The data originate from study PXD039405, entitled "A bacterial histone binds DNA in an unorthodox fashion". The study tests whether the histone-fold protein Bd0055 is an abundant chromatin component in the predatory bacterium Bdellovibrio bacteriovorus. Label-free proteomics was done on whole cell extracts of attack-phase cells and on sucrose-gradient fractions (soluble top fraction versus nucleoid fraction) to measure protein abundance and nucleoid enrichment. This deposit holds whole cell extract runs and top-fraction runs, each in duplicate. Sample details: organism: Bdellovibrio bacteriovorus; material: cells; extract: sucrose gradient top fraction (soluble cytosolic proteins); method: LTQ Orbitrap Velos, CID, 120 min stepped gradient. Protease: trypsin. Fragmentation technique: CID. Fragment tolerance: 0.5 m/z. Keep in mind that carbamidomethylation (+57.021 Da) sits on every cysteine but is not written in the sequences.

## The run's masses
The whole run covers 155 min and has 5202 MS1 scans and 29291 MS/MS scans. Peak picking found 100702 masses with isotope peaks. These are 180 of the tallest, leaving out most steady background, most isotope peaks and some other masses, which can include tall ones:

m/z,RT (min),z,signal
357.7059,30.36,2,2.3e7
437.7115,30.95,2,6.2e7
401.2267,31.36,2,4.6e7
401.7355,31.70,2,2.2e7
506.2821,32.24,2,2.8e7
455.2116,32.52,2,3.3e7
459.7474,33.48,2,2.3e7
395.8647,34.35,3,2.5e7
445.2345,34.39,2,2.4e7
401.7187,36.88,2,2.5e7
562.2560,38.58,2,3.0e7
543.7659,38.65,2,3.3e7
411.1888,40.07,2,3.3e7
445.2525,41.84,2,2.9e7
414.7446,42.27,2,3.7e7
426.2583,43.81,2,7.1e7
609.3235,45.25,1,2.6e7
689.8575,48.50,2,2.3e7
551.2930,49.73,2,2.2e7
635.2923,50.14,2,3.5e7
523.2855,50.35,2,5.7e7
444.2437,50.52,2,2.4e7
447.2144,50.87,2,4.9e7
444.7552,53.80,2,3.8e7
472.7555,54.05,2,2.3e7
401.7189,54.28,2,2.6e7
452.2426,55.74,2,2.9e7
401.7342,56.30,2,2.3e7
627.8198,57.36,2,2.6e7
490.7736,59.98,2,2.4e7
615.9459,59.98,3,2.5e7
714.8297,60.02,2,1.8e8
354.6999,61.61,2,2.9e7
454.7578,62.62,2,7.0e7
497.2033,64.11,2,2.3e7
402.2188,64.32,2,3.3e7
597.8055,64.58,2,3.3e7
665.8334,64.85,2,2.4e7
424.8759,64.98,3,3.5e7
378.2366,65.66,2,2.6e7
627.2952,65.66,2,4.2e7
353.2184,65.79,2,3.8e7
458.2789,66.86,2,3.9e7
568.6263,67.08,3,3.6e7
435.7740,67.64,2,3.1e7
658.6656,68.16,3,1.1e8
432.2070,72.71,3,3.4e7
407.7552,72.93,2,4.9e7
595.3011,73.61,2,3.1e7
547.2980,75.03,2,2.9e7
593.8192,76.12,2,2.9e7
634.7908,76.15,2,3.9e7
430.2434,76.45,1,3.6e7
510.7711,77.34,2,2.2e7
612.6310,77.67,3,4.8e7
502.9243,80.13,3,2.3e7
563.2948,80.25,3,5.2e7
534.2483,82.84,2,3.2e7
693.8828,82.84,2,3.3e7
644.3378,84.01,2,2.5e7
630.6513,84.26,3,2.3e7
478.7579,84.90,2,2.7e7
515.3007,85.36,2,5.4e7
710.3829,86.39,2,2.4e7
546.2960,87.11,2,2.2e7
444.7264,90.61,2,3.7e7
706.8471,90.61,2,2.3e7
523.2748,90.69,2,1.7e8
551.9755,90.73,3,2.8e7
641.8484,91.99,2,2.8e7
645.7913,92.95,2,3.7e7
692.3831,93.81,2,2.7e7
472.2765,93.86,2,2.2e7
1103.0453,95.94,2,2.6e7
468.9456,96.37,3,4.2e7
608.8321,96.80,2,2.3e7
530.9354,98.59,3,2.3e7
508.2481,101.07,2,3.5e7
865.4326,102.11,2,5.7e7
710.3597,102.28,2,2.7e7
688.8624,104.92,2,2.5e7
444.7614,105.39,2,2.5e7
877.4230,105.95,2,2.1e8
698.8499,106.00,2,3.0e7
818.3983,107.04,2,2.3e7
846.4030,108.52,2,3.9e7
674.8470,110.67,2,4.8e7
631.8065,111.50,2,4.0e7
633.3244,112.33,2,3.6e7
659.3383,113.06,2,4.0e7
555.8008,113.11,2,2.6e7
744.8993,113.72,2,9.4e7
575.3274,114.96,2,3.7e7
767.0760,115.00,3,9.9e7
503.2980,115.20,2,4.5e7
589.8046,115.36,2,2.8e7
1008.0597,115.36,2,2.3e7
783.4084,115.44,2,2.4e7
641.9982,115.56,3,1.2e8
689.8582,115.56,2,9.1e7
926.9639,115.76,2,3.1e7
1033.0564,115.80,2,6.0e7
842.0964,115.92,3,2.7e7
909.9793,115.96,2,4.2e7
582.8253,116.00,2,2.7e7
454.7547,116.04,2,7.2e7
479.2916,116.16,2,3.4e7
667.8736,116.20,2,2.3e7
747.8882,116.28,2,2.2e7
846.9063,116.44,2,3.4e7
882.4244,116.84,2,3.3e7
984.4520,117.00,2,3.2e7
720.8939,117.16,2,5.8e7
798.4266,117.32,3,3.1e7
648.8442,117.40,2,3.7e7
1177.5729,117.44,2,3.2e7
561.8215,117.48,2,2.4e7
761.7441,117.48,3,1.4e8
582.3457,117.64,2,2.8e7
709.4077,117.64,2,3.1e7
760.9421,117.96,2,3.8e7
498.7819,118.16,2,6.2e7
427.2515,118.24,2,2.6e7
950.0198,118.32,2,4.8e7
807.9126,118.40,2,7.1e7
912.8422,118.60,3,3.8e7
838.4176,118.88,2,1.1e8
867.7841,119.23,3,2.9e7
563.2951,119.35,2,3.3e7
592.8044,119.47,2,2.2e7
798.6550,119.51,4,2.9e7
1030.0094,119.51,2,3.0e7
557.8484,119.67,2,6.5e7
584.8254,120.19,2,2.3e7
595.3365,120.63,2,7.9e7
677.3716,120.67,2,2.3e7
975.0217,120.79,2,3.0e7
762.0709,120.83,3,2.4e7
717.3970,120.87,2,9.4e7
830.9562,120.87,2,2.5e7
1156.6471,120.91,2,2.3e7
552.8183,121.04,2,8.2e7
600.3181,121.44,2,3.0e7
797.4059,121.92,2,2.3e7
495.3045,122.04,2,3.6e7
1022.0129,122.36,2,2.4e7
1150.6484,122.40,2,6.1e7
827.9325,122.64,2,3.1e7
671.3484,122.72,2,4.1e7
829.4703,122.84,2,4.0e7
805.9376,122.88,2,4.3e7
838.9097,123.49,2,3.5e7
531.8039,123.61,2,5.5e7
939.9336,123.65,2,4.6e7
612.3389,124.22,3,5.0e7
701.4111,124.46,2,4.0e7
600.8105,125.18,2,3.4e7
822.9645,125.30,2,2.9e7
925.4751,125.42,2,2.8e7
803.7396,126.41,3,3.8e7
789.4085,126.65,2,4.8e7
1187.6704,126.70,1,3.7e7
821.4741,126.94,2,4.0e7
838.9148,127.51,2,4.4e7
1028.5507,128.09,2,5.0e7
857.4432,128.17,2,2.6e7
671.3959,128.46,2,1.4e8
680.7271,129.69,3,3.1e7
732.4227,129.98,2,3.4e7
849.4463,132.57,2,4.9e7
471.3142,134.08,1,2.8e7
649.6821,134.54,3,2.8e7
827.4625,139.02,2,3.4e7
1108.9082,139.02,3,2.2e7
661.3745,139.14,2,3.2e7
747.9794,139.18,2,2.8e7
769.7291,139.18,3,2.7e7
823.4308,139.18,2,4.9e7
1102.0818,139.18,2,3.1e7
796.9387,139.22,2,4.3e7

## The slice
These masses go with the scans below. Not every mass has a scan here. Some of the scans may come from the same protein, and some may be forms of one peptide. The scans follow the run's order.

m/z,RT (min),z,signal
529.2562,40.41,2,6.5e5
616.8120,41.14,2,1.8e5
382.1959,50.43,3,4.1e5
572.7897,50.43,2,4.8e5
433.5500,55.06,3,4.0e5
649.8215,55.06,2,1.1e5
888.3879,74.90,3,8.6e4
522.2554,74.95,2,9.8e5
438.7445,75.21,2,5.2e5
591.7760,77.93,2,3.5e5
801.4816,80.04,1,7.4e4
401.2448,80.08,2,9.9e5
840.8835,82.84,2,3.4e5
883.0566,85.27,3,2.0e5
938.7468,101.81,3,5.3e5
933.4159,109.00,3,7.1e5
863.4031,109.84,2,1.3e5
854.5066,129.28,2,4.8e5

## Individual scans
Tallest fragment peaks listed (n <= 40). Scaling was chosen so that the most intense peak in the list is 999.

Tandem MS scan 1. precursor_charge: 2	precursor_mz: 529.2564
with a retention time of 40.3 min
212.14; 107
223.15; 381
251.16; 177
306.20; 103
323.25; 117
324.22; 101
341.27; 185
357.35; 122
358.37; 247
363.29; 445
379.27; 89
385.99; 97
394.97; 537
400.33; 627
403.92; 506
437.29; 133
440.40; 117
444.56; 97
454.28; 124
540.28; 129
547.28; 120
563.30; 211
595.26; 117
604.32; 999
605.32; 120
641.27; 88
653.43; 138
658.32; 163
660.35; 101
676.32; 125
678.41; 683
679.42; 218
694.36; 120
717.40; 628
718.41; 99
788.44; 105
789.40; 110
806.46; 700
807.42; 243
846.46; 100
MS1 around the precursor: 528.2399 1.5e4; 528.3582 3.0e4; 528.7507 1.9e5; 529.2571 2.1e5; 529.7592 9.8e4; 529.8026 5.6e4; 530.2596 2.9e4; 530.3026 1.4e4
Candidate: NPELGM[Oxidation]PAGR
Probability correct: 99%
Source protein: Lipoprotein (Bd1804, Q6MM41)
Peak annotations:
* 400.33 = y4
* 547.28 = y5
* 604.32 = y6
* 717.40 = y7
* 846.46 = y8
* 212.14 = b2
* 341.27 = b3
* 454.28 = b4
* 658.32 = b6
* 323.25 = b3-H2O
* 437.29 = b4-NH3
* 641.27 = b6-NH3
* 605.32 = y6 13C
* 718.41 = y7 13C

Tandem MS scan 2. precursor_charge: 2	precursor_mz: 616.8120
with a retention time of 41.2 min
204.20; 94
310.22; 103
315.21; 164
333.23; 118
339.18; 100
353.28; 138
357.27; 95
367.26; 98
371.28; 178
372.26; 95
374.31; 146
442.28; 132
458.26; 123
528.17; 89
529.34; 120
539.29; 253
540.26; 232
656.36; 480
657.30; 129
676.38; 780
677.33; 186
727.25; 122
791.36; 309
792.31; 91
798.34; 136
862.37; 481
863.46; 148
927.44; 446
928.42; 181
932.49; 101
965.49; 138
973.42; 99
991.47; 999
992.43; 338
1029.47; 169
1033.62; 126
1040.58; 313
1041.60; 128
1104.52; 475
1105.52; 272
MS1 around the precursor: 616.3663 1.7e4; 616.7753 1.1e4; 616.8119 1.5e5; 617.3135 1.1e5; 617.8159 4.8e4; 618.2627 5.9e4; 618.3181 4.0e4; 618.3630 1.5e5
Candidate: KIEADVPM[Oxidation]EGK
Probability correct: 99%
Source protein: Lipoprotein (Bd1804, Q6MM41)
Peak annotations:
* 204.20 = y2
* 333.23 = y3
* 676.38 = y6
* 791.36 = y7
* 862.37 = y8
* 991.47 = y9
* 1104.52 = y10
* 371.28 = b3
* 442.28 = b4
* 656.36 = b6
* 1029.47 = b9
* 315.21 = y3-H2O
* 973.42 = y9-H2O
* 353.28 = b3-H2O
* 539.29 = b5-H2O
* 529.34 = a5
* 657.30 = b6 13C
* 677.33 = y6 13C
* 792.31 = y7 13C
* 863.46 = y8 13C
* 992.43 = y9 13C
* 1105.52 = y10 13C

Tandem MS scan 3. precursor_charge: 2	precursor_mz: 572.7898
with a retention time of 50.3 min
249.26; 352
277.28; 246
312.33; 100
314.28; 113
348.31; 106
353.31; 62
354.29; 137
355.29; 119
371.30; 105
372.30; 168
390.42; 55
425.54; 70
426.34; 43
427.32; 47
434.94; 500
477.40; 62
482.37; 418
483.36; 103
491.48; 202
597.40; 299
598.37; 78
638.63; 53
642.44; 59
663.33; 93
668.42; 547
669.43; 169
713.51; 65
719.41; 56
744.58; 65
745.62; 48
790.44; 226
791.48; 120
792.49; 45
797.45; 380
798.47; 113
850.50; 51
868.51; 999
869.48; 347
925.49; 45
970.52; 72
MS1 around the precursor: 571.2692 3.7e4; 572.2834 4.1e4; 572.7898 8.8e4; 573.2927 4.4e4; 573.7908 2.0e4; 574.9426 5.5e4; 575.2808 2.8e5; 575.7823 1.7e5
Candidate: YLAEADGIHR
Probability correct: 99%
Source protein: Lipoprotein (Bd1804, Q6MM41)
Peak annotations:
* 312.33 = y2
* 425.54 = y3
* 482.37 = y4
* 597.40 = y5
* 668.42 = y6
* 797.45 = y7
* 868.51 = y8
* 434.94 = y8²⁺
* 491.48 = y9²⁺
* 277.28 = b2
* 348.31 = b3
* 477.40 = b4
* 663.33 = b6
* 970.52 = b9
* 390.42 = y7-H2O²⁺
* 850.50 = y8-H2O
* 249.26 = a2
* 483.36 = y4 13C
* 598.37 = y5 13C
* 669.43 = y6 13C
* 798.47 = y7 13C
* 869.48 = y8 13C

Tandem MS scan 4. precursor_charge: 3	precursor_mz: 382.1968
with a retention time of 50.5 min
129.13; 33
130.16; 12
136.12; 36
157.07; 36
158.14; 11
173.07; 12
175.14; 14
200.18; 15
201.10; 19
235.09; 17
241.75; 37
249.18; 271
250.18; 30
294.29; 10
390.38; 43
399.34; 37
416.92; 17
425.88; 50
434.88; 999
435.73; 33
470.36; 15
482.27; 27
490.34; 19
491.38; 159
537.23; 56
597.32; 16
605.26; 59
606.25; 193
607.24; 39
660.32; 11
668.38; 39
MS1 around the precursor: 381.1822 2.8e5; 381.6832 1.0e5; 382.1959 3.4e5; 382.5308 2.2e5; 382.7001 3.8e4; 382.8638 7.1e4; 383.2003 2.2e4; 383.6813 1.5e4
Same neutral mass as scan 3, at another charge and at about the same time. Shared peaks include that scan's y4, y5, y6, y8²⁺ and y9²⁺.
Candidate: YLAEADGIHR
Probability correct: 99%
Source protein: Lipoprotein (Bd1804, Q6MM41)
Peak annotations:
* 482.27 = y4
* 241.75 = y4²⁺
* 597.32 = y5
* 668.38 = y6
* 399.34 = y7²⁺
* 434.88 = y8²⁺
* 491.38 = y9²⁺
* 390.38 = y7-H2O²⁺
* 425.88 = y8-H2O²⁺
* 249.18 = a2

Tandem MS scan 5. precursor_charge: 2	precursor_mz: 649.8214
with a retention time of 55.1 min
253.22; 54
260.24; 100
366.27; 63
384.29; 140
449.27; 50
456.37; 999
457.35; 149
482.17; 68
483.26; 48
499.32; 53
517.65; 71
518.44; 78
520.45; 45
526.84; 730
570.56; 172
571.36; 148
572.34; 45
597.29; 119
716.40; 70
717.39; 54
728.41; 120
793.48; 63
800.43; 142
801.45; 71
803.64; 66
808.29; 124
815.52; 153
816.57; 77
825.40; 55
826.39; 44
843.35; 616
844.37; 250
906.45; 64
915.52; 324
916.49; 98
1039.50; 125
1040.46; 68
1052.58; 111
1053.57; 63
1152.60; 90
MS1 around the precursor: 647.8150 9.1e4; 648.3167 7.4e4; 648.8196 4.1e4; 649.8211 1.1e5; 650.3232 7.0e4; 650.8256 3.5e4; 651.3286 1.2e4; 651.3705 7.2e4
Candidate: FVHDNDDPVLK
Probability correct: 99%
Source protein: ABC-type transporter (Bd2207, Q6ML16)
Peak annotations:
* 260.24 = y2
* 456.37 = y4
* 571.36 = y5
* 800.43 = y7
* 915.52 = y8
* 1052.58 = y9
* 526.84 = y9²⁺
* 384.29 = b3
* 499.32 = b4
* 728.41 = b6
* 843.35 = b7
* 1039.50 = b9
* 1152.60 = b10
* 449.27 = y8-H2O²⁺
* 366.27 = b3-H2O
* 825.40 = b7-H2O
* 457.35 = y4 13C
* 572.34 = y5 13C
* 801.45 = y7 13C
* 844.37 = b7 13C
* 916.49 = y8 13C
* 1040.46 = b9 13C
* 1053.57 = y9 13C

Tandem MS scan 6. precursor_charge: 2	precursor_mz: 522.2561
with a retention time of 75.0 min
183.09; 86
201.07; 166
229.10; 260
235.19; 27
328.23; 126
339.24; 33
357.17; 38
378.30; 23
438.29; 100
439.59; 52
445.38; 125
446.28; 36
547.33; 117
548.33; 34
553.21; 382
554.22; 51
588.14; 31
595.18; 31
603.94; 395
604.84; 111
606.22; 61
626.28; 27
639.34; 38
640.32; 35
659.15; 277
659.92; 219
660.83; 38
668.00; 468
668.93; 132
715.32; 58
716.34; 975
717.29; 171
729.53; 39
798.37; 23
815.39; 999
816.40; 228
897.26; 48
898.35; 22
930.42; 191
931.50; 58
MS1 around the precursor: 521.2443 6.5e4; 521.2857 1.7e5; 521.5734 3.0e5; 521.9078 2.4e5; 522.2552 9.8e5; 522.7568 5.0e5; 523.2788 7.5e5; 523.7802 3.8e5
Candidate: LDVYDYQK
Probability correct: 99%
Source protein: Lipoprotein (Bd1804, Q6MM41)
Peak annotations:
* 438.29 = y3
* 553.21 = y4
* 716.34 = y5
* 815.39 = y6
* 930.42 = y7
* 229.10 = b2
* 328.23 = b3
* 606.22 = b5
* 897.26 = b7
* 798.37 = y6-NH3
* 201.07 = a2
* 554.22 = y4 13C
* 717.29 = y5 13C
* 816.40 = y6 13C
* 898.35 = b7 13C
* 931.50 = y7 13C

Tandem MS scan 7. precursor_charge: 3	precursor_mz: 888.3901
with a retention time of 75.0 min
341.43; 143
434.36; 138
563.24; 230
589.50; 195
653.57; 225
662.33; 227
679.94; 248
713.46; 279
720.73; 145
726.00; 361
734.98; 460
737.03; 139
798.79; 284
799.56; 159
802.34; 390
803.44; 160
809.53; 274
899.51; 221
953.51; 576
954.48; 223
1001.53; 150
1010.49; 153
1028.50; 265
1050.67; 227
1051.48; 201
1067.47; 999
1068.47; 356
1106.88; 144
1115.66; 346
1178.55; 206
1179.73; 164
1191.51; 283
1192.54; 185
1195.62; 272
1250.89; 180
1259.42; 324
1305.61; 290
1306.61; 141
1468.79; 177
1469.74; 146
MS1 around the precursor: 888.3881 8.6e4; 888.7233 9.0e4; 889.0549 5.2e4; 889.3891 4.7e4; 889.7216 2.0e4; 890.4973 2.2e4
Candidate: EARQDIADEYNYQNSGM[Oxidation]VEEGTK
Probability correct: 99%
Source protein: Penicillin-binding protein activator LpoB (Bd0220, Q6MR79)
Peak annotations:
* 434.36 = y4
* 563.24 = y5
* 662.33 = y6
* 953.51 = y9
* 1067.47 = y10
* 1195.62 = y11
* 679.94 = y12²⁺
* 737.03 = y13²⁺
* 713.46 = b6
* 899.51 = b8
* 1028.50 = b9
* 1191.51 = b10
* 1305.61 = b11
* 653.57 = b11²⁺
* 1468.79 = b12
* 734.98 = b12²⁺
* 798.79 = b13²⁺
* 1001.53 = b17²⁺
* 1115.66 = b19²⁺
* 1259.42 = b22²⁺
* 1178.55 = y11-NH3
* 589.50 = y11-H2O²⁺
* 1010.49 = b9-H2O
* 726.00 = b12-H2O²⁺
* 809.53 = y7 or y14-H2O²⁺
* 954.48 = y9 13C
* 1068.47 = y10 13C
* 1179.73 = y11-NH3 13C
* 1192.54 = b10 13C
* 1306.61 = b11 13C
* 1469.74 = b12 13C

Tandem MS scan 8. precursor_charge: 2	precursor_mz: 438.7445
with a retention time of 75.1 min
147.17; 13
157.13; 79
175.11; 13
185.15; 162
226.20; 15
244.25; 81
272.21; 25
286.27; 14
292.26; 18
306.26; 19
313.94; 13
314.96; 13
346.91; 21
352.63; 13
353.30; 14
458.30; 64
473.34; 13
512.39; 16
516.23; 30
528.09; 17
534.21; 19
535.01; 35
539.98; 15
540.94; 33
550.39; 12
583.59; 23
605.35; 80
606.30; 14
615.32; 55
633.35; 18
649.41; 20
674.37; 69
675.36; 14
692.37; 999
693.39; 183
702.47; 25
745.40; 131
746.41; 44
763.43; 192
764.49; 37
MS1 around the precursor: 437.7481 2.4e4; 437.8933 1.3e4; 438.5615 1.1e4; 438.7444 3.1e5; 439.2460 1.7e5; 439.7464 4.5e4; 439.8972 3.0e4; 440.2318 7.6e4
Candidate: IASFDVPK
Probability correct: 99%
Source protein: Lipoprotein (Bd1804, Q6MM41)
Peak annotations:
* 147.17 = y1
* 458.30 = y4
* 605.35 = y5
* 692.37 = y6
* 346.91 = y6²⁺
* 763.43 = y7
* 185.15 = b2
* 272.21 = b3
* 633.35 = b6
* 674.37 = y6-H2O
* 745.40 = y7-H2O
* 516.23 = b5-H2O
* 615.32 = b6-H2O
* 157.13 = a2
* 702.47 = a7
* 244.25 = y2 or a3
* 606.30 = y5 13C
* 693.39 = y6 13C
* 764.49 = y7 13C

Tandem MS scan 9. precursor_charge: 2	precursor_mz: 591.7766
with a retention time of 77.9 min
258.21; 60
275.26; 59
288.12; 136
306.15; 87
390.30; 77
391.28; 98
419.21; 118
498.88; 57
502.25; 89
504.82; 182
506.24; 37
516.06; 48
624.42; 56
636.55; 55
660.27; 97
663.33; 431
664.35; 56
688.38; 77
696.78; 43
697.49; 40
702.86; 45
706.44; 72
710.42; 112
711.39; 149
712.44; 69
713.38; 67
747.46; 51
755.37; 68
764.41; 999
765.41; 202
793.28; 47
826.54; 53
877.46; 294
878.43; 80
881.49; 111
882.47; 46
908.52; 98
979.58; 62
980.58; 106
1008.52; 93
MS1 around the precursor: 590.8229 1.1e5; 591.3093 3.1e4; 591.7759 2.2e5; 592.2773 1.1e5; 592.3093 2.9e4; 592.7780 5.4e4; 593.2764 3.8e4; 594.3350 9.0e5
Candidate: SSMITWSDQK
Probability correct: 99%
Source protein: Penicillin-binding protein activator LpoB (Bd0220, Q6MR79)
Peak annotations:
* 275.26 = y2
* 390.30 = y3
* 663.33 = y5
* 764.41 = y6
* 877.46 = y7
* 1008.52 = y8
* 504.82 = y8²⁺
* 306.15 = b3
* 419.21 = b4
* 706.44 = b6
* 793.28 = b7
* 908.52 = b8
* 258.21 = y2-NH3
* 747.46 = y6-NH3
* 288.12 = b3-H2O
* 502.25 = b5-H2O
* 688.38 = b6-H2O
* 391.28 = a4
* 664.35 = y5 13C
* 765.41 = y6 13C
* 878.43 = y7 13C

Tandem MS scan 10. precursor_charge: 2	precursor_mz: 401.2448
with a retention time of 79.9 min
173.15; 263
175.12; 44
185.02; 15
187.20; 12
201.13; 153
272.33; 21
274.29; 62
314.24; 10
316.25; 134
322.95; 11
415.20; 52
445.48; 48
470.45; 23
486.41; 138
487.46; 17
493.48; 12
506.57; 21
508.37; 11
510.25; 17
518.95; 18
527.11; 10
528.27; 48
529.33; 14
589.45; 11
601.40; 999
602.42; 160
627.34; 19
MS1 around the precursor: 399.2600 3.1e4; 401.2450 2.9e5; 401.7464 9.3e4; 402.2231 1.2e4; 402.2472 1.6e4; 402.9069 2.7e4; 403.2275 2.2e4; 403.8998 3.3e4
Candidate: SLDVLVR
Probability correct: 99%
Source protein: Lipoprotein (Bd1804, Q6MM41)
Peak annotations:
* 175.12 = y1
* 274.29 = y2
* 486.41 = y4
* 601.40 = y5
* 201.13 = b2
* 316.25 = b3
* 415.20 = b4
* 528.27 = b5
* 627.34 = b6
* 173.15 = a2
* 487.46 = y4 13C
* 529.33 = b5 13C
* 602.42 = y5 13C

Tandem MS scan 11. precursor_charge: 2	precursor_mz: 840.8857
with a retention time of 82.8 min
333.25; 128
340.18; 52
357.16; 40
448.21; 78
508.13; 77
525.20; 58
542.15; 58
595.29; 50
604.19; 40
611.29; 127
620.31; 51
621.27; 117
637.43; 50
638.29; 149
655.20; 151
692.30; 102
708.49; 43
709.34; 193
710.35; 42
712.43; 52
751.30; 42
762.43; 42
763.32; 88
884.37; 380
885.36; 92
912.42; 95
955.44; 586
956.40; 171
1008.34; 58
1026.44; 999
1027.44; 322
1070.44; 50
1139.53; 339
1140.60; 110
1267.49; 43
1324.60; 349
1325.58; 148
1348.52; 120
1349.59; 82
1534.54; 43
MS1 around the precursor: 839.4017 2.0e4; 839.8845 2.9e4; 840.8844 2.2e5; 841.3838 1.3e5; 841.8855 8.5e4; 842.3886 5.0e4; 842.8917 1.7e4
Candidate: NNQGQIAADGTYDWK
Probability correct: 99%
Source protein: ABC-type transporter (Bd2207, Q6ML16)
Peak annotations:
* 333.25 = y2
* 448.21 = y3
* 611.29 = y4
* 712.43 = y5
* 884.37 = y7
* 955.44 = y8
* 1026.44 = y9
* 1139.53 = y10
* 1267.49 = y11
* 1324.60 = y12
* 357.16 = b3
* 542.15 = b5
* 655.20 = b6
* 912.42 = b9
* 1070.44 = b11
* 1348.52 = b13
* 1534.54 = b14
* 751.30 = y6-H2O
* 1008.34 = y9-H2O
* 340.18 = b3-NH3
* 525.20 = b5-NH3
* 637.43 = b6-H2O
* 638.29 = b6-NH3
* 709.34 = b7-NH3
* 710.35 = b7-NH3 13C
* 885.36 = y7 13C
* 956.40 = y8 13C
* 1027.44 = y9 13C
* 1140.60 = y10 13C
* 1325.58 = y12 13C
* 1349.59 = b13 13C

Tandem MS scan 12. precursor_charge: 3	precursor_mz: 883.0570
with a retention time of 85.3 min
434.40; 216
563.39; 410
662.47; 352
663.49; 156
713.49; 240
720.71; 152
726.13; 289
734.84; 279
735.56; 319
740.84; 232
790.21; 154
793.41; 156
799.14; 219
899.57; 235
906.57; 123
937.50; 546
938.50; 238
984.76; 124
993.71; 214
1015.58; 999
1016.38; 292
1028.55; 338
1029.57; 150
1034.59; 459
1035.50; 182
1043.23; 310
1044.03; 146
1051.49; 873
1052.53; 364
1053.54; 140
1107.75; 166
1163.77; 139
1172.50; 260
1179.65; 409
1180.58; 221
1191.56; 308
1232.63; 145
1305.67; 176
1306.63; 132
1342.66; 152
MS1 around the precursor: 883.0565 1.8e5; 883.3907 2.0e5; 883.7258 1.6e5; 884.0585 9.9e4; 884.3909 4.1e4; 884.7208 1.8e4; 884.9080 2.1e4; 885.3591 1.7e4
Relative to scan 7, the neutral mass is about 16.00 Da lighter. Recurring here: scan 7's b9, b10, b11, b12²⁺, b13²⁺, y4, y5 and y6. Moved by the same mass, divided by the ion's charge: that scan's b17²⁺ to 993.71, b19²⁺ to 1107.75, y9 to 937.50, y10 to 1051.49, y11 to 1179.65.
Candidate: EARQDIADEYNYQNSGMVEEGTK
Probability correct: 99%
Source protein: Penicillin-binding protein activator LpoB (Bd0220, Q6MR79)
Peak annotations:
* 434.40 = y4
* 563.39 = y5
* 662.47 = y6
* 793.41 = y7
* 937.50 = y9
* 1051.49 = y10
* 1179.65 = y11
* 1342.66 = y12
* 713.49 = b6
* 899.57 = b8
* 1028.55 = b9
* 1191.56 = b10
* 1305.67 = b11
* 734.84 = b12²⁺
* 799.14 = b13²⁺
* 993.71 = b17²⁺
* 1043.23 = b18²⁺
* 1107.75 = b19²⁺
* 1015.58 = y18-H2O²⁺
* 726.13 = b12-H2O²⁺
* 984.76 = b17-H2O²⁺
* 663.49 = y6 13C
* 938.50 = y9 13C
* 1029.57 = b9 13C
* 1052.53 = y10 13C
* 1180.58 = y11 13C
* 1306.63 = b11 13C

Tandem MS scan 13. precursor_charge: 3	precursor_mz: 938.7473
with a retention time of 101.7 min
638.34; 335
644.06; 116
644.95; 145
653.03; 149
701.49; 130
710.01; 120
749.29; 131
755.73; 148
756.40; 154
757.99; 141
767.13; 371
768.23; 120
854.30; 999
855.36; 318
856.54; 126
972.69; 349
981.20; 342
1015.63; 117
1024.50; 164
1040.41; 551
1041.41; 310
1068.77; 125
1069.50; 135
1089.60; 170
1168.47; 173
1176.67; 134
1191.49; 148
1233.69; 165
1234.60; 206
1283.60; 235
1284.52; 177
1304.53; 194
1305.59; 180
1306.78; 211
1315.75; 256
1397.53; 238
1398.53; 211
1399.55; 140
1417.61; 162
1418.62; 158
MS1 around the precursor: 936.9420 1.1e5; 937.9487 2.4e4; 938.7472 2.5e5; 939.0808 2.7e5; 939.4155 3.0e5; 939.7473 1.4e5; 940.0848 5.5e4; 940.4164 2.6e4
Candidate: GQYDDVNRENLLNDQWSETDM[Oxidation]QK
Probability correct: 99%
Source protein: Penicillin-binding protein activator LpoB (Bd0220, Q6MR79)
Peak annotations:
* 638.34 = y5
* 767.13 = y6
* 854.30 = y7
* 1040.41 = y8
* 1168.47 = y9
* 1283.60 = y10
* 1397.53 = y11
* 755.73 = y12²⁺
* 1233.69 = y20²⁺
* 1191.49 = b10
* 1304.53 = b11
* 653.03 = b11²⁺
* 1417.61 = b12
* 981.20 = b16²⁺
* 1024.50 = b17²⁺
* 749.29 = y6-H2O
* 1015.63 = b17-H2O²⁺
* 768.23 = y6 13C
* 855.36 = y7 13C
* 1041.41 = y8 13C
* 1284.52 = y10 13C
* 1305.59 = b11 13C
* 1398.53 = y11 13C
* 1418.62 = b12 13C

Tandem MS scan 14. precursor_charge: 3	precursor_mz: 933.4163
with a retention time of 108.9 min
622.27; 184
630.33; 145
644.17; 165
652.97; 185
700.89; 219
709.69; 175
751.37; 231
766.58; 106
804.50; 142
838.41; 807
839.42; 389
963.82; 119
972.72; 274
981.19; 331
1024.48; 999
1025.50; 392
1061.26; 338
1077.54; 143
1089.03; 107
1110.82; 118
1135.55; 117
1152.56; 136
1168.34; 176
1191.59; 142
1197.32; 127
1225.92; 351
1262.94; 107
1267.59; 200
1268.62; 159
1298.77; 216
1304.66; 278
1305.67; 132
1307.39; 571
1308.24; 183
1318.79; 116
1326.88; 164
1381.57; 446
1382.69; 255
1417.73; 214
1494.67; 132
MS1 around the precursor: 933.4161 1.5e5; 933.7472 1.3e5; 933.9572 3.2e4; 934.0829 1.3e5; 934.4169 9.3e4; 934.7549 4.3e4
Relative to scan 13, the neutral mass is about 15.99 Da lighter. Recurring here: scan 13's b10, b11, b11²⁺, b12 and b16²⁺. Shifted by that mass: that scan's y5 to 622.27, y6 to 751.37, y7 to 838.41, y8 to 1024.48, y9 to 1152.56.
Candidate: GQYDDVNRENLLNDQWSETDMQK
Probability correct: 99%
Source protein: Penicillin-binding protein activator LpoB (Bd0220, Q6MR79)
Peak annotations:
* 622.27 = y5
* 751.37 = y6
* 838.41 = y7
* 1024.48 = y8
* 1152.56 = y9
* 1267.59 = y10
* 1381.57 = y11
* 1494.67 = y12
* 804.50 = y13²⁺
* 1061.26 = y17²⁺
* 1110.82 = y18²⁺
* 1168.34 = y19²⁺
* 1225.92 = y20²⁺
* 1307.39 = y21²⁺
* 1077.54 = b9
* 1191.59 = b10
* 1304.66 = b11
* 652.97 = b11²⁺
* 1417.73 = b12
* 709.69 = b12²⁺
* 766.58 = b13²⁺
* 981.19 = b16²⁺
* 1089.03 = b18²⁺
* 1197.32 = b20²⁺
* 1262.94 = b21²⁺
* 1326.88 = b22²⁺
* 1135.55 = y9-NH3
* 839.42 = y7 13C
* 1025.50 = y8 13C
* 1268.62 = y10 13C
* 1305.67 = b11 13C
* 1382.69 = y11 13C

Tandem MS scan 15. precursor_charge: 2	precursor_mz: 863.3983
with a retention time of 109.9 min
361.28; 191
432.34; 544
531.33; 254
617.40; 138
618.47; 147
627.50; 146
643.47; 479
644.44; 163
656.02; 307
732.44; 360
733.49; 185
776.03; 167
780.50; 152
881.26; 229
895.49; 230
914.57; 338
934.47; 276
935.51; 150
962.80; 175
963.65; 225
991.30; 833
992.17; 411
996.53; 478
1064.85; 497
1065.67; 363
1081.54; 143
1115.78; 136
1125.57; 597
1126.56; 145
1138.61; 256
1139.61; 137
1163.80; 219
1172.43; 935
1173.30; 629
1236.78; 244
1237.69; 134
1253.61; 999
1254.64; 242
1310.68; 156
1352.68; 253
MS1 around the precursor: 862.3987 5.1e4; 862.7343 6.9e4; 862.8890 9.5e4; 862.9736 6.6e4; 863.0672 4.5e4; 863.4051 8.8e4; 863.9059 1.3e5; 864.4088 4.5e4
Candidate: EMLVQETDYELEAR
Probability correct: 90%
Source protein: ABC-type transporter (Bd2207, Q6ML16)
Peak annotations:
* 617.40 = y5
* 780.50 = y6
* 895.49 = y7
* 996.53 = y8
* 1125.57 = y9
* 1253.61 = y10
* 627.50 = y10²⁺
* 1352.68 = y11
* 618.47 = y10-H2O²⁺
* 1081.54 = a9
* 1126.56 = y9 13C
* 1254.64 = y10 13C

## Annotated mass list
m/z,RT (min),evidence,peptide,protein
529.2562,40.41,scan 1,NPELGM[Oxidation]PAGR,Lipoprotein (Q6MM41)
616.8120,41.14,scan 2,KIEADVPM[Oxidation]EGK,Lipoprotein (Q6MM41)
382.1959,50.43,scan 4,YLAEADGIHR,Lipoprotein (Q6MM41)
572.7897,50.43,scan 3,YLAEADGIHR,Lipoprotein (Q6MM41)
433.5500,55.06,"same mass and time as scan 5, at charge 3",FVHDNDDPVLK,ABC-type transporter (Q6ML16)
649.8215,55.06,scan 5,FVHDNDDPVLK,ABC-type transporter (Q6ML16)
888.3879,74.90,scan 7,EARQDIADEYNYQNSGM[Oxidation]VEEGTK,Penicillin-binding protein activator LpoB (Q6MR79)
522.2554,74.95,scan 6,LDVYDYQK,Lipoprotein (Q6MM41)
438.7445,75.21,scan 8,IASFDVPK,Lipoprotein (Q6MM41)
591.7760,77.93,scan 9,SSMITWSDQK,Penicillin-binding protein activator LpoB (Q6MR79)
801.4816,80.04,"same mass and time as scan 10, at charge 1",SLDVLVR,Lipoprotein (Q6MM41)
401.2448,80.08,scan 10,SLDVLVR,Lipoprotein (Q6MM41)
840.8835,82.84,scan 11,NNQGQIAADGTYDWK,ABC-type transporter (Q6ML16)
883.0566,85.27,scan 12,EARQDIADEYNYQNSGMVEEGTK,Penicillin-binding protein activator LpoB (Q6MR79)
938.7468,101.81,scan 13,GQYDDVNRENLLNDQWSETDM[Oxidation]QK,Penicillin-binding protein activator LpoB (Q6MR79)
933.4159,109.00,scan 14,GQYDDVNRENLLNDQWSETDMQK,Penicillin-binding protein activator LpoB (Q6MR79)
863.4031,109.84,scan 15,EMLVQETDYELEAR,ABC-type transporter (Q6ML16)
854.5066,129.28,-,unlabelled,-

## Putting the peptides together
- Scans 1, 2, 3, 4, 6, 8 and 10: 6 peptides of Lipoprotein (Bd1804, Q6MM41). These scans cover residues 50-66, 141-148, 206-213, 234-244 and 299-308 of its 379 residues.
- Scans 5, 11 and 15: 3 peptides of ABC-type transporter (Bd2207, Q6ML16). These scans cover residues 206-219, 357-367 and 389-403 of its 466 residues.
- Scans 7, 9, 12, 13 and 14: 3 peptides of Penicillin-binding protein activator LpoB (Bd0220, Q6MR79). These scans cover residues 50-72, 134-156 and 199-208 of its 221 residues.